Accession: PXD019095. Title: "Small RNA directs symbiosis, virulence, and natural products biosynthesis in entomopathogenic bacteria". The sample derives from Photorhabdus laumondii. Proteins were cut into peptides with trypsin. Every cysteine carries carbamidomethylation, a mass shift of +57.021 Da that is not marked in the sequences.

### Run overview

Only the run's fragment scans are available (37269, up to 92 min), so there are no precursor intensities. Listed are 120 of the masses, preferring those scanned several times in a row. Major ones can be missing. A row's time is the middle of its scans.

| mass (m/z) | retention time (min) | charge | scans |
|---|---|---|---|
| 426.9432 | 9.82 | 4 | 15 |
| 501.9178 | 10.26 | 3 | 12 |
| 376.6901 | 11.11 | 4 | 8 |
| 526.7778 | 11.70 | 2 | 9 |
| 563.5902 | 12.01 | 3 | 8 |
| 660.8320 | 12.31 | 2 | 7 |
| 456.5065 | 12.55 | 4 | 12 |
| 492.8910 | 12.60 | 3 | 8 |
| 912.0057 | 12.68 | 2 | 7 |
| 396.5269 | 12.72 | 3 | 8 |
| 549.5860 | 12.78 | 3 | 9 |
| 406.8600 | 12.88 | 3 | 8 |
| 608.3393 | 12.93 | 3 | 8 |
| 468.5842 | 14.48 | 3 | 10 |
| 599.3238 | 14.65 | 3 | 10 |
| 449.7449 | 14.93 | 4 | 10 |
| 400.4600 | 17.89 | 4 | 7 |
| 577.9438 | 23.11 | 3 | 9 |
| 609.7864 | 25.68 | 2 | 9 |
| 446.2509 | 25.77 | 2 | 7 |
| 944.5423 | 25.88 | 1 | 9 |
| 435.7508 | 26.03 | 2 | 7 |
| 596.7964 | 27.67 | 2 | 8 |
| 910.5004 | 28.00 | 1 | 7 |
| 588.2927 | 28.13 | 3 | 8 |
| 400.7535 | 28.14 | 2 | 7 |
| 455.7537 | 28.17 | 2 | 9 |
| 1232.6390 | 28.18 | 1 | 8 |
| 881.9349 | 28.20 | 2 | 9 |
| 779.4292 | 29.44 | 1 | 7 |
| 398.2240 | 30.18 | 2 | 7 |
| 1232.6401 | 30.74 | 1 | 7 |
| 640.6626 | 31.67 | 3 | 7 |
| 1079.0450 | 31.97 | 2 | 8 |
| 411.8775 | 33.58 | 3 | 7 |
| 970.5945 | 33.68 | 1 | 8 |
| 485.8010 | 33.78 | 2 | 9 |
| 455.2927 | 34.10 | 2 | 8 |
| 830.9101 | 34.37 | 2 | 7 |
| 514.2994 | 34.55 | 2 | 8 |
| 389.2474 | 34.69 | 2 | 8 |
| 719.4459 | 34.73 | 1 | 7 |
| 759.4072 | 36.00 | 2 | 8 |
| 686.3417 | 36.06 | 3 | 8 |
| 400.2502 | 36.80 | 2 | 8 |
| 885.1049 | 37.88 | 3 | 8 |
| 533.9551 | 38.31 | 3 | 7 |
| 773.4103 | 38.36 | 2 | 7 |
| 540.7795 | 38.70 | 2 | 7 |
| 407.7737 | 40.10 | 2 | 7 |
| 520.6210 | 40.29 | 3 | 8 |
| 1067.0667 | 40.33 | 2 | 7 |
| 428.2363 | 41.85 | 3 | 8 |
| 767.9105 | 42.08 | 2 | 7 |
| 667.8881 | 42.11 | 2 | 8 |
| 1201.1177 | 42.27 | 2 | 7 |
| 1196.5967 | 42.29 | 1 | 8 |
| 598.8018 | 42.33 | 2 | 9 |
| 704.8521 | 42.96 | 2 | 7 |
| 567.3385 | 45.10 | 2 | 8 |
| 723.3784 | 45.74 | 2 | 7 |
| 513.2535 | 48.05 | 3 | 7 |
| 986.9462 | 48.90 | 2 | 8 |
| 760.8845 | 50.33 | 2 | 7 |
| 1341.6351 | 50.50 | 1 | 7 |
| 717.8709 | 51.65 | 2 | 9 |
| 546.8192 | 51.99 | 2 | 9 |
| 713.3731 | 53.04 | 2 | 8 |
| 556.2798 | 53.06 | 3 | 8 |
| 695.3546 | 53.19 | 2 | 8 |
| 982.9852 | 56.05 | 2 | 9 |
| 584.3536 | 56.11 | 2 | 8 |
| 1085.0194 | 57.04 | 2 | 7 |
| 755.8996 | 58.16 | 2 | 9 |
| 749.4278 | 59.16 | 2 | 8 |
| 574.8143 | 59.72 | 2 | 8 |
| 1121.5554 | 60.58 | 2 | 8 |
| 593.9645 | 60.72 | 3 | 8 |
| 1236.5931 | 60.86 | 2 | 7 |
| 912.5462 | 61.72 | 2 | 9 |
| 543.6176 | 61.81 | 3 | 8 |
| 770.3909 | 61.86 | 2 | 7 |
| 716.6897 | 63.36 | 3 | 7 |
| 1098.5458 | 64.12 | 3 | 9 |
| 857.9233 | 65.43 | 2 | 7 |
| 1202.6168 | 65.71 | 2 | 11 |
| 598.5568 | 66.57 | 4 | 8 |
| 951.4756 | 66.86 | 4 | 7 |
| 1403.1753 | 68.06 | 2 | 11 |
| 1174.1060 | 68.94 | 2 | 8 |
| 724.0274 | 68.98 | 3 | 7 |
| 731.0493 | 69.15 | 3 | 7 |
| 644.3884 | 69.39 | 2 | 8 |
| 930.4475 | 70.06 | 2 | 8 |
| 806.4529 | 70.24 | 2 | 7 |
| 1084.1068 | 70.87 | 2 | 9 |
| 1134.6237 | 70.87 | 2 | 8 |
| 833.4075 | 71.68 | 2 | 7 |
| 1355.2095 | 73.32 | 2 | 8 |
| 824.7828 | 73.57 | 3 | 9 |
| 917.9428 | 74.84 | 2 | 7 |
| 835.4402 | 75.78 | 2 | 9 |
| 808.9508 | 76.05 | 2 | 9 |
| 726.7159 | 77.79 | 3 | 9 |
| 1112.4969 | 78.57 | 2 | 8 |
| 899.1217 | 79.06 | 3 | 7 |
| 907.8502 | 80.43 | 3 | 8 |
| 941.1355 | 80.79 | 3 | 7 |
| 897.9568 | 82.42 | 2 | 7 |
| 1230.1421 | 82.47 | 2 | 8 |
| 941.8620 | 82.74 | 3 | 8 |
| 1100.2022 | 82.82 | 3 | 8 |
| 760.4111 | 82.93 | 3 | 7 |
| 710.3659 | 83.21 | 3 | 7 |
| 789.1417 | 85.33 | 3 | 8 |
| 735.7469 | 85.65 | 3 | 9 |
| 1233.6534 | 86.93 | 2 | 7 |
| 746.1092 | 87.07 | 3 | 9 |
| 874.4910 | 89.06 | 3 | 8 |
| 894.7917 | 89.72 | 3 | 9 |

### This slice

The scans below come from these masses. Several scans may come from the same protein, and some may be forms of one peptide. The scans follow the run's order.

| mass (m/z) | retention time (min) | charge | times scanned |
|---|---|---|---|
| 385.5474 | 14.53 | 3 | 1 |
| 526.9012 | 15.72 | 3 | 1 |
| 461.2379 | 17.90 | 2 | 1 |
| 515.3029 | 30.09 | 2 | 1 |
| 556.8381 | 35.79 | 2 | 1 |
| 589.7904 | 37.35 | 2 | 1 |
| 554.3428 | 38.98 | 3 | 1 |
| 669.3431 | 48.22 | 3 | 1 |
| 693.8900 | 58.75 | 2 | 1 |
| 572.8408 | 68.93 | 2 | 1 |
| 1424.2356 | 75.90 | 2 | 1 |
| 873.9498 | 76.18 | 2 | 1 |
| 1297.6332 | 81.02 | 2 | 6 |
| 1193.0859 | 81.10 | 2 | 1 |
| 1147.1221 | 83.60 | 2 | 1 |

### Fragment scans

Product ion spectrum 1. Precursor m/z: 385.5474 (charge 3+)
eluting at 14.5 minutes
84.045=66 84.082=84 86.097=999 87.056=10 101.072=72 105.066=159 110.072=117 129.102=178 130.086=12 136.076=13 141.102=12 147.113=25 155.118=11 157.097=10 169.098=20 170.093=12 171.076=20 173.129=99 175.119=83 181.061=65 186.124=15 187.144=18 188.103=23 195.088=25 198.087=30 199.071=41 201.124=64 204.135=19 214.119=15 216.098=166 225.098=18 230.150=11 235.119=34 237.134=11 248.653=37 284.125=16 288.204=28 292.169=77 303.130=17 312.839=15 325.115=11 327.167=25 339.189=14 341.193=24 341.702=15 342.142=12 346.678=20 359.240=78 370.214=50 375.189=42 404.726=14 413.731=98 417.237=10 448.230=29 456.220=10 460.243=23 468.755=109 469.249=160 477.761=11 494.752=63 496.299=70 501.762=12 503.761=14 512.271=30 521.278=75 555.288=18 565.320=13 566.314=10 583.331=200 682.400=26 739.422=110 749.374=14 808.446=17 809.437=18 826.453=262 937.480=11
Marked peaks: [(175.119, "y1+"), (288.204, "y2+"), (359.240, "y3+"), (496.299, "y4+"), (248.653, "y4++"), (583.331, "y5+"), (292.169, "y5++"), (682.400, "y6+"), (341.702, "y6++"), (739.422, "y7+"), (370.214, "y7++"), (826.453, "y8+"), (413.731, "y8++"), (477.761, "y9++"), (521.278, "y10++"), (201.124, "b2+"), (565.320, "y5-H2O+"), (808.446, "y8-H2O+"), (404.726, "y8-H2O++"), (937.480, "y9-NH3+"), (468.755, "y9-H2O++"), (469.249, "y9-NH3++"), (512.271, "y10-H2O++"), (173.129, "a2+"), (129.102, "GV-CO internal"), (157.097, "GV internal"), (188.103, "SQ-CO internal"), (198.087, "SQ-H2O internal"), (216.098, "SQ internal"), (225.098, "SH internal"), (303.130, "SQS internal"), (84.045, "Imm-Q-NH3"), (86.097, "Imm-L/I"), (101.072, "Imm-Q"), (110.072, "Imm-H"), (566.314, "y5-H2O+ iso1"), (809.437, "y8-H2O+ iso1")]
Sequence: ISQSGVSHAIR
Probability: 99%

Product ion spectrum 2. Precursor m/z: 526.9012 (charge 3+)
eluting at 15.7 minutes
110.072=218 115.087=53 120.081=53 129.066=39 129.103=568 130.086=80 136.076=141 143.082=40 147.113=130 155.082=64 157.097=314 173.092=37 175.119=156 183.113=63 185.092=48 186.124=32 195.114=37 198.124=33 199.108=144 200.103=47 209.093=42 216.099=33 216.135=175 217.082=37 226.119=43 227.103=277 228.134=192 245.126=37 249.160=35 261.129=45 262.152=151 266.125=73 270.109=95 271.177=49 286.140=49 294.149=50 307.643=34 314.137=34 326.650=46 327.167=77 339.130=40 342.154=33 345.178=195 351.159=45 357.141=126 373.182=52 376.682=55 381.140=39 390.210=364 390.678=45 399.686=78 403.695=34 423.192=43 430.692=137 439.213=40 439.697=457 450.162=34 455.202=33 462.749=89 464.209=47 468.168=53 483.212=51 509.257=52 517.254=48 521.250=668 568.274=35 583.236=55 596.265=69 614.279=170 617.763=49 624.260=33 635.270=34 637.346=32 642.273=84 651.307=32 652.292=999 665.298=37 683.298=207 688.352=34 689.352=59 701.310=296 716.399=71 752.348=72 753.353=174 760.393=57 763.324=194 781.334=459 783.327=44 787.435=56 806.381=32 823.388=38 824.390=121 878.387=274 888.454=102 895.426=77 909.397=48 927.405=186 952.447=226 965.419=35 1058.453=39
Marked peaks: [(175.119, "y1+"), (262.152, "y2+"), (390.210, "y3+"), (521.250, "y4+"), (261.129, "y4++"), (652.292, "y5+"), (326.650, "y5++"), (781.334, "y6+"), (878.387, "y7+"), (439.697, "y7++"), (965.419, "y8+"), (483.212, "y8++"), (617.763, "y11++"), (216.135, "b2+"), (345.178, "b3+"), (173.092, "b3++"), (614.279, "b6+"), (307.643, "b6++"), (701.310, "b7+"), (351.159, "b7++"), (399.686, "b8++"), (927.405, "b9+"), (464.209, "b9++"), (1058.453, "b10+"), (245.126, "y2-NH3+"), (373.182, "y3-NH3+"), (635.270, "y5-NH3+"), (763.324, "y6-H2O+"), (430.692, "y7-H2O++"), (198.124, "b2-H2O+"), (199.108, "b2-NH3+"), (327.167, "b3-H2O+"), (596.265, "b6-H2O+"), (683.298, "b7-H2O+"), (342.154, "b7-H2O++"), (390.678, "b8-H2O++"), (909.397, "b9-H2O+"), (455.202, "b9-H2O++"), (155.082, "PG internal"), (185.092, "SP internal"), (209.093, "EP-H2O internal"), (216.099, "QS internal"), (227.103, "EP internal"), (270.109, "PGD internal"), (314.137, "SPE internal"), (357.141, "PGDS internal"), (583.236, "PGDSPE internal")]
Sequence: SKEPGDSPEMMQSR
Probability: 99%
Apparently also in the isolation window: VGAATEVEM[+15.9949]K [z=2] - y1+ 147.113, b2+ 157.097, b3+ 228.134, y2+ 294.149, y3+ 423.192, y5+ 651.307, y6+ 752.348, y7+ 823.388

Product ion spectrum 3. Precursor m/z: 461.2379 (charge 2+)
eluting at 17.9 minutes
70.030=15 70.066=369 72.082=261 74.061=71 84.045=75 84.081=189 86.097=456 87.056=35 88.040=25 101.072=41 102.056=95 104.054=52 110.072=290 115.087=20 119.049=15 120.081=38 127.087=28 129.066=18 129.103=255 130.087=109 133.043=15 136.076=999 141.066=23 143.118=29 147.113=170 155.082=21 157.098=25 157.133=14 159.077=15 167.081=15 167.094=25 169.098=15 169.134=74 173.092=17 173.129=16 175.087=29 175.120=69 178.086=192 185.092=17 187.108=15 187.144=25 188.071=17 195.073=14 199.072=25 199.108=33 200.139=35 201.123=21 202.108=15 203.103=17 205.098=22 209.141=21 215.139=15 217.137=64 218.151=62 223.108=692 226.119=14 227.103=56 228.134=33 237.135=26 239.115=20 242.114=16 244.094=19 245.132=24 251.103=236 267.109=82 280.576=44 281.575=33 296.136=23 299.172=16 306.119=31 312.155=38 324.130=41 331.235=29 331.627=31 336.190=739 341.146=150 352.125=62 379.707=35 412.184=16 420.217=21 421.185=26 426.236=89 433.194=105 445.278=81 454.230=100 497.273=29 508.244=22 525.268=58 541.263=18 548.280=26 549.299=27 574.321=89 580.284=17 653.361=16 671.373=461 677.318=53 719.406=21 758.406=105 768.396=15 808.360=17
Marked peaks: [(147.113, "y1+"), (218.151, "y2+"), (331.235, "y3+"), (445.278, "y4+"), (574.321, "y5+"), (671.373, "y6+"), (336.190, "y6++"), (758.406, "y7+"), (379.707, "y7++"), (251.103, "b2+"), (129.103, "y1-H2O+"), (130.087, "y1-NH3+"), (200.139, "y2-H2O+"), (201.123, "y2-NH3+"), (653.361, "y6-H2O+"), (223.108, "a2+"), (157.098, "SP-CO internal"), (167.081, "SP-H2O internal"), (185.092, "SP internal"), (199.108, "PE-CO internal"), (227.103, "PE internal"), (228.134, "NI internal"), (244.094, "EN internal"), (299.172, "NIA internal"), (341.146, "PEN internal"), (454.230, "PENI internal"), (525.268, "PENIA internal"), (70.066, "Imm-P"), (84.045, "Imm-E-H2O"), (84.081, "Imm-K-NH3"), (86.097, "Imm-L/I"), (87.056, "Imm-N"), (102.056, "Imm-E"), (136.076, "Imm-Y")]
Sequence: YSPENIAK
Probability: 99%

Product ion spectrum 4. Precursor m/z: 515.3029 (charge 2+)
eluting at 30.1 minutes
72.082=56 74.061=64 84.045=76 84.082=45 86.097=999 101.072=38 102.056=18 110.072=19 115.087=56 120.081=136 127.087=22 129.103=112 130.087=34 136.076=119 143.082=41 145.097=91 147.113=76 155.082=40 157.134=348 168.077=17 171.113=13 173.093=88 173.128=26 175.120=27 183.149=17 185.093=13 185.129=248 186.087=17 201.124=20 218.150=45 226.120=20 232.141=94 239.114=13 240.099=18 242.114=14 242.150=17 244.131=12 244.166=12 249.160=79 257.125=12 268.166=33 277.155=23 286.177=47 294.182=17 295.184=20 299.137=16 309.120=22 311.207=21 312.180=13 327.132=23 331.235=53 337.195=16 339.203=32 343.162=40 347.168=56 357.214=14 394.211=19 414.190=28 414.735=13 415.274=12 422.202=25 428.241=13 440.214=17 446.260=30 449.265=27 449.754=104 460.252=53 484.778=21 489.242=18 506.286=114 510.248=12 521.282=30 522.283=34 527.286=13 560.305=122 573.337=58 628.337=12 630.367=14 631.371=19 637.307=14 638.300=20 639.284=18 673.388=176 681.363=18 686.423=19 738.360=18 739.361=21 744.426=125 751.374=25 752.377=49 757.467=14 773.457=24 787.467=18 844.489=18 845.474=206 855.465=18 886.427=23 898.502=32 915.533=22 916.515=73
Marked peaks: [(147.113, "y1+"), (218.150, "y2+"), (331.235, "y3+"), (446.260, "y4+"), (560.305, "y5+"), (673.388, "y6+"), (337.195, "y6++"), (744.426, "y7+"), (845.474, "y8+"), (916.515, "y9+"), (185.129, "b2+"), (286.177, "b3+"), (357.214, "b4+"), (129.103, "y1-H2O+"), (130.087, "y1-NH3+"), (201.124, "y2-NH3+"), (898.502, "y9-H2O+"), (449.754, "y9-H2O++"), (268.166, "b3-H2O+"), (339.203, "b4-H2O+"), (681.363, "b7-H2O+"), (157.134, "a2+"), (145.097, "AT-CO internal"), (155.082, "AT-H2O internal"), (173.093, "AT internal"), (226.120, "ATA-H2O internal"), (244.131, "ATA internal"), (343.162, "IND internal"), (74.061, "Imm-T"), (84.082, "Imm-K-NH3"), (86.097, "Imm-L/I")]
Sequence: LATAINDLAK
Probability: 99%
Apparently also in the isolation window: QGASLLIDGR [z=2] - y1+ 175.120, b2+ 186.087, y2+ 232.141, b3+ 257.125, y3+ 347.168, y4+ 460.252, y5+ 573.337, y6+ 686.423, y7+ 773.457, y8+ 844.489, b9+ 855.465

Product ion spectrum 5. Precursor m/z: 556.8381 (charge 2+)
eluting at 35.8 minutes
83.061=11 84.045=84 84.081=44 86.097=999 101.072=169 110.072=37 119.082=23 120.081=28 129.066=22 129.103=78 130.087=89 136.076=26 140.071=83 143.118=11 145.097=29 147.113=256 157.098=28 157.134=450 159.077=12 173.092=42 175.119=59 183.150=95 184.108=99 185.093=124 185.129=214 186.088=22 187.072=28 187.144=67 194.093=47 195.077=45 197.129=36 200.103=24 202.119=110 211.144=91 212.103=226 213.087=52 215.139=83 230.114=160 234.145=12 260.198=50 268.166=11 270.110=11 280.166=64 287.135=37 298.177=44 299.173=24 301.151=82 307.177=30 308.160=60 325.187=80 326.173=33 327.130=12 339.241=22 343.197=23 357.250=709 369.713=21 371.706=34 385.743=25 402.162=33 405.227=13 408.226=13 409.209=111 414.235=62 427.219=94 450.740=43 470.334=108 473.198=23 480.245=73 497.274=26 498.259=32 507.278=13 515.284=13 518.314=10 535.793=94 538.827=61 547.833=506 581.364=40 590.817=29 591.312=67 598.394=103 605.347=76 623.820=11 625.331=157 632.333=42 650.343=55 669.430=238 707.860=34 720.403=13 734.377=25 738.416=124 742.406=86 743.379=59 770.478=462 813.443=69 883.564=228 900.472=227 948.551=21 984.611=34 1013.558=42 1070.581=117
Marked peaks: [(147.113, "y1+"), (260.198, "y2+"), (357.250, "y3+"), (470.334, "y4+"), (598.394, "y5+"), (669.430, "y6+"), (770.478, "y7+"), (385.743, "y7++"), (883.564, "y8+"), (984.611, "y9+"), (230.114, "b2+"), (343.197, "b3+"), (515.284, "b5+"), (129.103, "y1-H2O+"), (130.087, "y1-NH3+"), (339.241, "y3-H2O+"), (581.364, "y5-NH3+"), (212.103, "b2-H2O+"), (213.087, "b2-NH3+"), (325.187, "b3-H2O+"), (326.173, "b3-NH3+"), (427.219, "b4-NH3+"), (497.274, "b5-H2O+"), (498.259, "b5-NH3+"), (625.331, "b6-H2O+"), (738.416, "b7-H2O+"), (948.551, "b9-H2O+"), (101.072, "a1+"), (202.119, "a2+"), (547.833, "p-H2O++"), (145.097, "TA-CO internal"), (173.092, "TA internal"), (183.150, "IP-CO internal"), (187.144, "TI-CO internal"), (197.129, "TI-H2O internal"), (200.103, "AQ internal"), (211.144, "IP internal"), (215.139, "TI internal"), (301.151, "TAQ internal"), (414.235, "ITAQ internal"), (84.045, "Imm-Q-NH3"), (84.081, "Imm-K-NH3"), (86.097, "Imm-L/I")]
Sequence: QTITAQIPIK
Probability: 99%

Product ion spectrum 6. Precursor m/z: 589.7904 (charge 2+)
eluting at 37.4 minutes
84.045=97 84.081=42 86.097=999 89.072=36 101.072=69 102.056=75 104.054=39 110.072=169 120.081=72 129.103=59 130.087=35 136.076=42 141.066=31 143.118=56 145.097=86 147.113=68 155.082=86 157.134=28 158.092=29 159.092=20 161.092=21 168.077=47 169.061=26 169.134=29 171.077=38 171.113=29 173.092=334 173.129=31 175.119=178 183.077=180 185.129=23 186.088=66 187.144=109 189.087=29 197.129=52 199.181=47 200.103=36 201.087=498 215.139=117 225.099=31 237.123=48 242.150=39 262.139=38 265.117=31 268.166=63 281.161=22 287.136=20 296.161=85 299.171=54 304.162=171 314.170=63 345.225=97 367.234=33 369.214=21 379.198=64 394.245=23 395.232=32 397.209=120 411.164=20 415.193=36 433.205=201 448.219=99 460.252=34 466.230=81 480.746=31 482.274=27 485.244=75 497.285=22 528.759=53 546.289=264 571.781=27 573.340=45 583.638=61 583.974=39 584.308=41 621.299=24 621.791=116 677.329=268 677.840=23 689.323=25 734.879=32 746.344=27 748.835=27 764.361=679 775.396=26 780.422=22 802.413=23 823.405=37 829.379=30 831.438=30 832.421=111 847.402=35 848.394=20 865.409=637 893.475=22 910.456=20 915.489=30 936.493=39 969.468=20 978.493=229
Marked peaks: [(175.119, "y1+"), (304.162, "y2+"), (433.205, "y3+"), (546.289, "y4+"), (677.329, "y5+"), (764.361, "y6+"), (865.409, "y7+"), (978.493, "y8+"), (201.087, "b2+"), (314.170, "b3+"), (158.092, "y1-NH3+"), (287.136, "y2-NH3+"), (415.193, "y3-H2O+"), (746.344, "y6-H2O+"), (847.402, "y7-H2O+"), (480.746, "y8-H2O++"), (183.077, "b2-H2O+"), (296.161, "b3-H2O+"), (397.209, "b4-H2O+"), (102.056, "a1+"), (173.092, "a2+"), (157.134, "AL-CO internal"), (161.092, "TS-CO internal"), (171.077, "TS-H2O internal"), (185.129, "AL internal"), (187.144, "LT-CO internal"), (189.087, "TS internal"), (197.129, "LT-H2O internal"), (215.139, "LT internal"), (84.045, "Imm-E-H2O"), (86.097, "Imm-L/I"), (104.054, "Imm-M"), (848.394, "y7-H2O+ iso1")]
Sequence: EALTSMIEER
Probability: 99%

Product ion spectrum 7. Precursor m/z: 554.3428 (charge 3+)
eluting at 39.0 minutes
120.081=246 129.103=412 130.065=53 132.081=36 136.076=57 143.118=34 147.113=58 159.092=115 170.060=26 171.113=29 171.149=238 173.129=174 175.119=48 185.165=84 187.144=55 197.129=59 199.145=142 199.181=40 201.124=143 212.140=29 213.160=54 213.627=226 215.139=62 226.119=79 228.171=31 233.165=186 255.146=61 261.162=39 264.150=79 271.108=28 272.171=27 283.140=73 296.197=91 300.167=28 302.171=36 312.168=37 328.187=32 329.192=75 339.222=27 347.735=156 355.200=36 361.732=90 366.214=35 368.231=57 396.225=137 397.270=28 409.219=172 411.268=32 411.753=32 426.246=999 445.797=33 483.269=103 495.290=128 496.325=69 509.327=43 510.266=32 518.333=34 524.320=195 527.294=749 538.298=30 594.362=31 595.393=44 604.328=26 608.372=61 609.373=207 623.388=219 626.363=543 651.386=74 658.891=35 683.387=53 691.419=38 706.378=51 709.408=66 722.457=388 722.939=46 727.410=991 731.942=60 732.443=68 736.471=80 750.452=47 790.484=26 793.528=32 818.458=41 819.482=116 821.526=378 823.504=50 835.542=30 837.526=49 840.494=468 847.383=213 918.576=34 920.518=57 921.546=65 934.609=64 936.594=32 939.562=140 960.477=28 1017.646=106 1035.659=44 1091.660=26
Marked peaks: [(175.119, "y1+"), (272.171, "y2+"), (329.192, "y3+"), (426.246, "y4+"), (213.627, "y4++"), (527.294, "y5+"), (264.150, "y5++"), (626.363, "y6+"), (727.410, "y7+"), (840.494, "y8+"), (939.562, "y9+"), (731.942, "y14++"), (199.145, "b2+"), (609.373, "b6+"), (722.457, "b7+"), (361.732, "b7++"), (821.526, "b8+"), (411.268, "b8++"), (934.609, "b9+"), (1035.659, "b10+"), (518.333, "b10++"), (255.146, "y2-NH3+"), (312.168, "y3-NH3+"), (409.219, "y4-NH3+"), (510.266, "y5-NH3+"), (355.200, "y7-H2O++"), (921.546, "y9-H2O+"), (1091.660, "y11-H2O+"), (658.891, "y13-H2O++"), (722.939, "y14-H2O++"), (1017.646, "b10-H2O+"), (509.327, "b10-H2O++"), (171.149, "a2+"), (793.528, "a8+"), (143.118, "GI-CO internal"), (171.113, "GI internal"), (173.129, "TV-CO internal"), (185.165, "IV-CO internal"), (187.144, "LT-CO internal"), (197.129, "LT-H2O internal"), (201.124, "TV internal"), (213.160, "IV internal"), (215.139, "LT internal"), (226.119, "PQ internal"), (228.171, "VK internal"), (283.140, "PQG internal"), (302.171, "TVT internal"), (396.225, "PQGI internal"), (495.290, "PQGIV internal"), (608.372, "PQGIVL internal"), (732.443, "y14++ iso1")]
Sequence: VVKPQGIVLTVTPGPR
Probability: 99%

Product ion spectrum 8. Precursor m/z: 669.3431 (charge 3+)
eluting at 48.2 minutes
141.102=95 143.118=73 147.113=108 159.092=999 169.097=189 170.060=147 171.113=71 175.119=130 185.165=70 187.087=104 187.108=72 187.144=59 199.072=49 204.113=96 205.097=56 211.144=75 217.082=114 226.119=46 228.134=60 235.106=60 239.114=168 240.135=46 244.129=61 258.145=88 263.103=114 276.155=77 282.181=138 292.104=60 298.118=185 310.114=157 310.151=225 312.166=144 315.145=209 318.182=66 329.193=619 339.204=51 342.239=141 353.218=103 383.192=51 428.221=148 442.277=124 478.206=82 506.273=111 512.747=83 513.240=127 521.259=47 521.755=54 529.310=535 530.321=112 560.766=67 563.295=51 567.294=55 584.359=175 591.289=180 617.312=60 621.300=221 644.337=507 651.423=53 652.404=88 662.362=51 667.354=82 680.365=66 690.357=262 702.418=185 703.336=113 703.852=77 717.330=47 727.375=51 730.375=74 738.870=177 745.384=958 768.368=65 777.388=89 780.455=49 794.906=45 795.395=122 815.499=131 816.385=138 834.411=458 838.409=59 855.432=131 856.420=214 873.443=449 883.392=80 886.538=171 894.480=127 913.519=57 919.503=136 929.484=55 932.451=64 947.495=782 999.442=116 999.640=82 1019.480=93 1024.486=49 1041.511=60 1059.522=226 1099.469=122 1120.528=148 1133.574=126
Marked peaks: [(175.119, "y1+"), (329.193, "y3+"), (442.277, "y4+"), (529.310, "y5+"), (644.337, "y6+"), (745.384, "y7+"), (873.443, "y8+"), (1059.522, "y9+"), (310.114, "b3+"), (478.206, "b5+"), (591.289, "b6+"), (690.357, "b7+"), (777.388, "b8+"), (834.411, "b9+"), (947.495, "b10+"), (1133.574, "b11+"), (567.294, "b11++"), (312.166, "y3-NH3+"), (727.375, "y7-H2O+"), (855.432, "y8-H2O+"), (856.420, "y8-NH3+"), (428.221, "y8-H2O++"), (1041.511, "y9-H2O+"), (521.259, "y9-H2O++"), (521.755, "y9-NH3++"), (292.104, "b3-H2O+"), (929.484, "b10-H2O+"), (563.295, "a6+"), (662.362, "a7+"), (919.503, "a10+"), (141.102, "PA-CO internal"), (143.118, "GI-CO internal"), (169.097, "PA internal"), (171.113, "GI internal"), (187.108, "VS internal"), (199.072, "TD-H2O internal"), (211.144, "LP internal"), (217.082, "TD internal"), (226.119, "VSG-H2O internal"), (240.135, "SGI-H2O internal"), (244.129, "VSG internal"), (258.145, "SGI internal"), (282.181, "PAL internal"), (315.145, "WQ internal"), (159.092, "Imm-W"), (530.321, "y5+ iso1")]
Sequence: GDHPALVSGIWQTDSLPGR
Probability: 99%

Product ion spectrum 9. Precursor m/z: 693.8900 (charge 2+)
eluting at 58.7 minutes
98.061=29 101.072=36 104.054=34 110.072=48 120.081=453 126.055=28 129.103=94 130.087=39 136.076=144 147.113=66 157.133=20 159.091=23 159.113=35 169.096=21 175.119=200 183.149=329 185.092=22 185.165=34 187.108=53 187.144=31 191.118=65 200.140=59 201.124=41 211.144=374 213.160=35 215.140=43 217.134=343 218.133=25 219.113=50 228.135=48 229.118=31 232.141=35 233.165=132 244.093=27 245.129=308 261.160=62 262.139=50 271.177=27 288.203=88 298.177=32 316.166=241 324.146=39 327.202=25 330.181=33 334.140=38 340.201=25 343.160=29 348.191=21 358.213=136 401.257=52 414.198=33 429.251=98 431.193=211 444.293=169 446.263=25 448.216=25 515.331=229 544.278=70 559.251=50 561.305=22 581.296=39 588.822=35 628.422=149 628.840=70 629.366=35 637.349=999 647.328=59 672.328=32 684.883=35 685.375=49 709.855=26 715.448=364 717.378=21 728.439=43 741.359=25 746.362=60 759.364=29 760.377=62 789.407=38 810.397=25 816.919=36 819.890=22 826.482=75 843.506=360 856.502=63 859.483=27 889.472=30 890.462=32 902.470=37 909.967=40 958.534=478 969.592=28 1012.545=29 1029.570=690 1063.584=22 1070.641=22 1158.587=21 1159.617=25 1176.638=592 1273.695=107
Marked peaks: [(175.119, "y1+"), (288.203, "y2+"), (444.293, "y4+"), (515.331, "y5+"), (715.448, "y7+"), (843.506, "y8+"), (958.534, "y9+"), (1029.570, "y10+"), (1176.638, "y11+"), (588.822, "y11++"), (1273.695, "y12+"), (637.349, "y12++"), (211.144, "b2+"), (358.213, "b3+"), (429.251, "b4+"), (544.278, "b5+"), (759.364, "b7+"), (271.177, "y2-NH3+"), (826.482, "y8-NH3+"), (1012.545, "y10-NH3+"), (1159.617, "y11-NH3+"), (628.840, "y12-NH3++"), (340.201, "b3-H2O+"), (741.359, "b7-H2O+"), (183.149, "a2+"), (401.257, "a4+"), (684.883, "p-H2O++"), (685.375, "p-NH3++"), (185.165, "VL-CO internal"), (191.118, "FA-CO internal"), (201.124, "SL internal"), (213.160, "VL internal"), (217.134, "PF-CO internal"), (219.113, "FA internal"), (228.135, "AGV internal"), (244.093, "DQ internal"), (245.129, "PF internal"), (316.166, "PFA internal"), (334.140, "FAD internal"), (431.193, "PFAD internal"), (559.251, "PFADQ internal"), (101.072, "Imm-Q"), (120.081, "Imm-F"), (218.133, "PF-CO internal iso1")]
Sequence: LPFADQSLAGVLR
Probability: 99%

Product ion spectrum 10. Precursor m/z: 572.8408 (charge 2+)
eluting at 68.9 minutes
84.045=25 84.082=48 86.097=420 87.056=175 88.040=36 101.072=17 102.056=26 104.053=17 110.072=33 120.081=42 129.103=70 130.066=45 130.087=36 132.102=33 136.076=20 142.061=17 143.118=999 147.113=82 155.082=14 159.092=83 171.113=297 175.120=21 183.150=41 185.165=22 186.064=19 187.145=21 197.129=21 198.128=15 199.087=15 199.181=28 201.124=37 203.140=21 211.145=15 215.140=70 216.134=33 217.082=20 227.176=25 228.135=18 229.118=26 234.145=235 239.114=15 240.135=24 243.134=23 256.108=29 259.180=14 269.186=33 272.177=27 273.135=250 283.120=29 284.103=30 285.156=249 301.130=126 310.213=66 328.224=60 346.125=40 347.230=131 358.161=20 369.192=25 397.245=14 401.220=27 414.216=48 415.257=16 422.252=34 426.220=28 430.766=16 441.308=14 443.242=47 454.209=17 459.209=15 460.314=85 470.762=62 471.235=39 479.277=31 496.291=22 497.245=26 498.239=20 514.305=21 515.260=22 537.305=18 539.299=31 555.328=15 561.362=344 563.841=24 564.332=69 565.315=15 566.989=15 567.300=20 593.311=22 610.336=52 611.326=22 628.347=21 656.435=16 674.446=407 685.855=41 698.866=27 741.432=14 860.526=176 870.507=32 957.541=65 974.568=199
Marked peaks: [(147.113, "y1+"), (234.145, "y2+"), (347.230, "y3+"), (460.314, "y4+"), (561.362, "y5+"), (674.446, "y6+"), (860.526, "y7+"), (430.766, "y7++"), (974.568, "y8+"), (171.113, "b2+"), (285.156, "b3+"), (471.235, "b4+"), (129.103, "y1-H2O+"), (130.087, "y1-NH3+"), (216.134, "y2-H2O+"), (272.177, "y5-H2O++"), (656.435, "y6-H2O+"), (422.252, "y7-NH3++"), (957.541, "y8-NH3+"), (479.277, "y8-NH3++"), (454.209, "b4-NH3+"), (143.118, "a2+"), (443.242, "a4+"), (563.841, "p-H2O++"), (564.332, "p-NH3++"), (187.145, "IT-CO internal"), (197.129, "IT-H2O internal"), (199.181, "LL-CO internal"), (201.124, "LS internal"), (215.140, "IT internal"), (227.176, "LL internal"), (228.135, "IN internal"), (273.135, "NW-CO internal"), (301.130, "NW internal"), (310.213, "ITL-H2O internal"), (328.224, "ITL internal"), (401.220, "WIT internal"), (414.216, "INW internal"), (415.257, "TLLS internal"), (441.308, "ITLL internal"), (514.305, "WITL internal"), (515.260, "NWIT internal"), (84.082, "Imm-K-NH3"), (86.097, "Imm-L/I"), (87.056, "Imm-N"), (159.092, "Imm-W")]
Sequence: GINWITLLSK
Probability: 99%

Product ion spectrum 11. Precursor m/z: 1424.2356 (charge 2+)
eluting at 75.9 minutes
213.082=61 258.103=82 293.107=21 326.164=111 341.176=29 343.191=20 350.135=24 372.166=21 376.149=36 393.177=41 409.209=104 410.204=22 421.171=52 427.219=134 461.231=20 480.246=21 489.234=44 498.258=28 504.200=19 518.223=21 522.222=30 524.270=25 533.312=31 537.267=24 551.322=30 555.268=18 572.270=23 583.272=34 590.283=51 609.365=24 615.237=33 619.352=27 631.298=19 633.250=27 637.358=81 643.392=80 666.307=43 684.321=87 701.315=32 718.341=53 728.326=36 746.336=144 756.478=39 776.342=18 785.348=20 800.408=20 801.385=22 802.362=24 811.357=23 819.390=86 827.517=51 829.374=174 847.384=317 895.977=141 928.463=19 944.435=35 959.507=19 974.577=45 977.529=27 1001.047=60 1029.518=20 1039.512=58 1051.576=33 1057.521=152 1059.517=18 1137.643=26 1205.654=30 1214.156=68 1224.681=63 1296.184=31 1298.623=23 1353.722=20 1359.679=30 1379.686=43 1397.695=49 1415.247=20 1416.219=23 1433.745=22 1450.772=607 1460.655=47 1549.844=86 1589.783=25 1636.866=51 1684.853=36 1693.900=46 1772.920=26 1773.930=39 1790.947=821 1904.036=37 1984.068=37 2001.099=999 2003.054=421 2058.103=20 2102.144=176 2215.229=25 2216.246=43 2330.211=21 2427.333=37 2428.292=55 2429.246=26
Marked peaks: [(643.392, "y5+"), (756.478, "y6+"), (827.517, "y7+"), (974.577, "y8+"), (1137.643, "y9+"), (1224.681, "y10+"), (1353.722, "y11+"), (1450.772, "y12+"), (1549.844, "y13+"), (1636.866, "y14+"), (1693.900, "y15+"), (1790.947, "y16+"), (895.977, "y16++"), (1904.036, "y17+"), (2001.099, "y18+"), (1001.047, "y18++"), (2102.144, "y19+"), (1051.576, "y19++"), (2215.229, "y20+"), (2330.211, "y21+"), (2427.333, "y22+"), (1214.156, "y22++"), (258.103, "b3+"), (421.171, "b4+"), (518.223, "b5+"), (633.250, "b6+"), (746.336, "b7+"), (847.384, "b8+"), (944.435, "b9+"), (1057.521, "b10+"), (1298.623, "b13+"), (1397.695, "b14+"), (1433.745, "y12-NH3+"), (1772.920, "y16-H2O+"), (1773.930, "y16-NH3+"), (1984.068, "y18-NH3+"), (1205.654, "y22-NH3++"), (615.237, "b6-H2O+"), (728.326, "b7-H2O+"), (829.374, "b8-H2O+"), (1039.512, "b10-H2O+"), (1379.686, "b14-H2O+"), (393.177, "a4+"), (718.341, "a7+"), (819.390, "a8+"), (1029.518, "a10+"), (1415.247, "p-H2O++"), (350.135, "GEY internal"), (376.149, "YPD internal"), (427.219, "PDLT internal"), (489.234, "YPDL internal"), (524.270, "PDLTP internal"), (551.322, "PLPGSV internal"), (637.358, "PDLTPL internal"), (2216.246, "y20+ iso1")]
Sequence: AGEYPDLTPLPGSVPESYFAINQLIR
Probability: 99%

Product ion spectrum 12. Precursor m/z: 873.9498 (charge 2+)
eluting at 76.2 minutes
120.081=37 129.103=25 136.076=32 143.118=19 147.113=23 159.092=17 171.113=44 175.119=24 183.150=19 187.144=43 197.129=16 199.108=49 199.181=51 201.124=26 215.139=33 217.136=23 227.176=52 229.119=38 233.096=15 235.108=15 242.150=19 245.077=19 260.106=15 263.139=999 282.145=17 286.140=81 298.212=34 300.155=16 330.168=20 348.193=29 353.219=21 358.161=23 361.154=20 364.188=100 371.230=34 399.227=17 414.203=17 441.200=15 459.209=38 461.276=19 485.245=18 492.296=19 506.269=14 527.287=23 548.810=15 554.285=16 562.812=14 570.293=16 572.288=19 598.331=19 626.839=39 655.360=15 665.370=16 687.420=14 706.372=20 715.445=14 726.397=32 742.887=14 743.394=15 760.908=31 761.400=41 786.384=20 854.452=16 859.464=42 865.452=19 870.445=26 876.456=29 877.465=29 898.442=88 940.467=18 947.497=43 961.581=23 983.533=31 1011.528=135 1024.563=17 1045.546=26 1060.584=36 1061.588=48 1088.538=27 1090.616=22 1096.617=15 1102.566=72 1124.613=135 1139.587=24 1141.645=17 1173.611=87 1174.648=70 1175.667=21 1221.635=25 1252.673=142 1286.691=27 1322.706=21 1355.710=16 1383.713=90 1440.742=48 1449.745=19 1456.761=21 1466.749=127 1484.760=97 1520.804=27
Marked peaks: [(263.139, "y2+"), (364.188, "y3+"), (229.119, "b2+"), (286.140, "b3+"), (399.227, "b4+"), (527.287, "b5+"), (898.442, "b8+"), (1011.528, "b9+"), (506.269, "b9++"), (1124.613, "b10+"), (562.812, "b10++"), (1252.673, "b11+"), (626.839, "b11++"), (1383.713, "b12+"), (1484.760, "b13+"), (742.887, "b13++"), (485.245, "y8-NH3++"), (1466.749, "b13-H2O+"), (201.124, "a2+"), (371.230, "a4+"), (870.445, "a8+"), (983.533, "a9+"), (1096.617, "a10+"), (1355.710, "a12+"), (1456.761, "a13+"), (143.118, "GL-CO internal"), (171.113, "GL internal"), (199.108, "TP internal"), (199.181, "LL-CO internal"), (227.176, "LL internal"), (233.096, "MT internal"), (235.108, "AY internal"), (242.150, "LQ internal"), (260.106, "QM internal"), (361.154, "QMT internal"), (414.203, "DGLQ internal"), (492.296, "HLLQ internal"), (120.081, "Imm-F"), (136.076, "Imm-Y"), (743.394, "b13++ iso1")]
Sequence: LDGLQAYHLLQMTPF
Probability: 99%

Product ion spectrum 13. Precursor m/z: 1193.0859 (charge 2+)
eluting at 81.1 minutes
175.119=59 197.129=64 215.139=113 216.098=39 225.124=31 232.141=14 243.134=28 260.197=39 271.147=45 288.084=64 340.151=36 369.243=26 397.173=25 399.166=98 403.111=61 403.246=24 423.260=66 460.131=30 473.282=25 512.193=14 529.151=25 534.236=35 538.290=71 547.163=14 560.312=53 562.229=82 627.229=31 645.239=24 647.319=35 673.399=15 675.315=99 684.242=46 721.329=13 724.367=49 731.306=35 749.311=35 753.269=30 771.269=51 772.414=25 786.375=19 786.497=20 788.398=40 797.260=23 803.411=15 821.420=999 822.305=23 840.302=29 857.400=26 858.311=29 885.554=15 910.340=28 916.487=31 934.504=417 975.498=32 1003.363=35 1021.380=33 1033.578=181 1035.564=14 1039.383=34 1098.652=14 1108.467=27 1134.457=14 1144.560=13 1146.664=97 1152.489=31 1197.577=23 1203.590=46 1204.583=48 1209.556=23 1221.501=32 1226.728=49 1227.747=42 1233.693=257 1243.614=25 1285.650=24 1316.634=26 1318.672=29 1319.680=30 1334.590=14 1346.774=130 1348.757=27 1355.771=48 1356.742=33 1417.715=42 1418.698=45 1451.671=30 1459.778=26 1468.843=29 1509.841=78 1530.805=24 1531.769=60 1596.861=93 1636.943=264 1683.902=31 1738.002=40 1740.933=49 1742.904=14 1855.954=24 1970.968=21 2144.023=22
Marked peaks: [(260.197, "y2+"), (423.260, "y3+"), (538.290, "y4+"), (724.367, "y5+"), (821.420, "y6+"), (934.504, "y7+"), (1033.578, "y8+"), (1146.664, "y9+"), (1233.693, "y10+"), (1346.774, "y11+"), (1509.841, "y12+"), (1596.861, "y13+"), (1683.902, "y14+"), (1740.933, "y15+"), (1855.954, "y16+"), (1970.968, "y17+"), (243.134, "b2+"), (645.239, "b6+"), (1039.383, "b10+"), (1451.671, "b14+"), (803.411, "y6-H2O+"), (916.487, "y7-H2O+"), (225.124, "b2-H2O+"), (340.151, "b3-H2O+"), (397.173, "b4-H2O+"), (512.193, "b5-H2O+"), (627.229, "b6-H2O+"), (684.242, "b7-H2O+"), (858.311, "b9-H2O+"), (1021.380, "b10-H2O+"), (1134.457, "b11-H2O+"), (1221.501, "b12-H2O+"), (1334.590, "b13-H2O+"), (215.139, "a2+"), (288.084, "DGD internal"), (399.166, "PWD internal"), (403.111, "DGDD internal"), (562.229, "PWDY internal"), (675.315, "PWDYL internal")]
Sequence: EIDGDDGSSYLSLVLPWDYLK
Probability: 99%

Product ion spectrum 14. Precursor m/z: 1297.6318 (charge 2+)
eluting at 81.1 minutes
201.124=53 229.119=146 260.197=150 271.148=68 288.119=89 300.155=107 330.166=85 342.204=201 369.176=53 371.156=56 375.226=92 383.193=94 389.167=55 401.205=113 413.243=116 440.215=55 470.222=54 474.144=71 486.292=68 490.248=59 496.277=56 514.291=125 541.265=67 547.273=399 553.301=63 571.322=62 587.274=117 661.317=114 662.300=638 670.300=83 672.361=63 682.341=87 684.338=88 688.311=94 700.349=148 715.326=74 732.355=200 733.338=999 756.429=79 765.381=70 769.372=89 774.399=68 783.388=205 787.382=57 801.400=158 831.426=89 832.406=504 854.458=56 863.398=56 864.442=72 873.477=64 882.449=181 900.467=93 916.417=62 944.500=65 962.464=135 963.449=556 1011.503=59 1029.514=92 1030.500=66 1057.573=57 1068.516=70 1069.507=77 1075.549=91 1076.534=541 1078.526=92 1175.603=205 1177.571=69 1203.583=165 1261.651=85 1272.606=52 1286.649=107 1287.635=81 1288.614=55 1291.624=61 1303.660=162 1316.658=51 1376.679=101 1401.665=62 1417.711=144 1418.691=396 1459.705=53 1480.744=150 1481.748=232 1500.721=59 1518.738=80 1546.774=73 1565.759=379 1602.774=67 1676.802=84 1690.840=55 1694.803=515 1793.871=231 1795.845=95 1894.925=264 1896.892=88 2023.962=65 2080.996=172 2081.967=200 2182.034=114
Marked peaks: -
Sequence: no reliable match

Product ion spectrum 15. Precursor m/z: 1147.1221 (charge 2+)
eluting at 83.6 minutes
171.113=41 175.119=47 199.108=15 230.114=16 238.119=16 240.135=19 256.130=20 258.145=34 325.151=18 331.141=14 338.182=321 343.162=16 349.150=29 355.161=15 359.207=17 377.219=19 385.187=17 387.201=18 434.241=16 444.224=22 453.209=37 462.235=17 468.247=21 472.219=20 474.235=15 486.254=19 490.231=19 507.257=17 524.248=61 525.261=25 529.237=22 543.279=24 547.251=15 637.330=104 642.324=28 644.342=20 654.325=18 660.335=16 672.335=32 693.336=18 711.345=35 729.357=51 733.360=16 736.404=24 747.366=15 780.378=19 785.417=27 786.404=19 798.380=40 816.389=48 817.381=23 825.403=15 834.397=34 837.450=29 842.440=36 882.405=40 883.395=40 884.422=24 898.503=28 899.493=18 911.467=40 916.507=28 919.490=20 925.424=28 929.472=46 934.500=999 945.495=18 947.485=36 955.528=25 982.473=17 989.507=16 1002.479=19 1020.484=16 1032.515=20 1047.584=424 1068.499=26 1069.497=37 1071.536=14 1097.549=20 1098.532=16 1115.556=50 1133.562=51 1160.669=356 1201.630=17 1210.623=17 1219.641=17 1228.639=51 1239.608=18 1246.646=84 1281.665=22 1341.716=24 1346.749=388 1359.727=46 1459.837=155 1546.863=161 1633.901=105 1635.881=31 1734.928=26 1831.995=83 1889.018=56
Marked peaks: [(175.119, "y1+"), (338.182, "y2+"), (453.209, "y3+"), (524.248, "y4+"), (637.330, "y5+"), (736.404, "y6+"), (837.450, "y7+"), (934.500, "y8+"), (1047.584, "y9+"), (1160.669, "y10+"), (1346.749, "y11+"), (1459.837, "y12+"), (1546.863, "y13+"), (1633.901, "y14+"), (1734.928, "y15+"), (1831.995, "y16+"), (916.507, "y16++"), (1889.018, "y17+"), (171.113, "b2+"), (258.145, "b3+"), (462.235, "b5+"), (660.335, "b7+"), (747.366, "b8+"), (834.397, "b9+"), (947.485, "b10+"), (1133.562, "b11+"), (1246.646, "b12+"), (1359.727, "b13+"), (240.135, "b3-H2O+"), (387.201, "b4-H2O+"), (444.224, "b5-H2O+"), (642.324, "b7-H2O+"), (729.357, "b8-H2O+"), (816.389, "b9-H2O+"), (929.472, "b10-H2O+"), (1115.556, "b11-H2O+"), (1228.639, "b12-H2O+"), (1341.716, "b13-H2O+"), (434.241, "a5+"), (919.490, "a10+"), (199.108, "PT internal"), (238.119, "GPT-H2O internal"), (256.130, "GPT internal"), (343.162, "GPTS internal"), (349.150, "GSFG internal"), (474.235, "SSLW internal"), (486.254, "PTSSL internal"), (672.335, "PTSSLW internal"), (817.381, "b9-H2O+ iso1")]
Sequence: IGSFGPTSSLWLLPTVLADYR
Probability: 99%

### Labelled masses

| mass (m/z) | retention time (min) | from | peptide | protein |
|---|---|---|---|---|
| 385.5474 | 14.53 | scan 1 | ISQSGVSHAIR | LysR family transcriptional regulator (A0A6L9JV81) |
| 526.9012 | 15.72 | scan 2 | SKEPGDSPEMMQSR | rlmA |
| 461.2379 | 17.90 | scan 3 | YSPENIAK | a variant or close relative of DUF3396 domain-containing protein (A0A6L9JQI4) |
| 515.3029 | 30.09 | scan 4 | LATAINDLAK | Ribbon-helix-helix protein, CopG family (A0A6L9JMF5) |
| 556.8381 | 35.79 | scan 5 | QTITAQIPIK | Ribbon-helix-helix protein, CopG family (A0A6L9JMF5) |
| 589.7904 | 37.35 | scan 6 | EALTSMIEER | Ribbon-helix-helix protein, CopG family (A0A6L9JMF5) |
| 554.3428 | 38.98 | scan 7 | VVKPQGIVLTVTPGPR | rlmA |
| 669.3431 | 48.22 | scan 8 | GDHPALVSGIWQTDSLPGR | DUF3396 domain-containing protein (A0A6L9JQI4) |
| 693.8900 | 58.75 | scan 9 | LPFADQSLAGVLR | rlmA |
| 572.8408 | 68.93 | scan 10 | GINWITLLSK | DUF3396 domain-containing protein (A0A6L9JQI4) |
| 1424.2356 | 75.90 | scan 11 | AGEYPDLTPLPGSVPESYFAINQLIR | DUF3396 domain-containing protein (A0A6L9JQI4) |
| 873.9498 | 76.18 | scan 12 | LDGLQAYHLLQMTPF | rlmA |
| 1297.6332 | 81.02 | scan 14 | not assigned | - |
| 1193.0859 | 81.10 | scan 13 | EIDGDDGSSYLSLVLPWDYLK | DUF3396 domain-containing protein (A0A6L9JQI4) |
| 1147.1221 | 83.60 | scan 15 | IGSFGPTSSLWLLPTVLADYR | LysR family transcriptional regulator (A0A6L9JV81) |

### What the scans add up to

- Scans 1 and 15: 2 peptides of LysR family transcriptional regulator (GPY51_17595, A0A6L9JV81). These scans cover residues 27-37 and 95-115 of its 305 residues.
- Scans 2, 7, 9 and 12: 4 peptides of 23S rRNA (Guanine(745)-N(1))-methyltransferase (rlmA, A0A6L9JQK8). These scans cover residues 45-58, 145-157, 170-185 and 225-239 of its 272 residues.
- Scans 3, 8, 10, 11 and 13: 5 peptides of DUF3396 domain-containing protein (GPY51_08795, A0A6L9JQI4) or of its close relatives.
- Scans 4, 5 and 6: 3 peptides of Ribbon-helix-helix protein, CopG family (GPY51_09335, A0A6L9JMF5). These scans cover residues 7-26 and 38-47 of its 82 residues.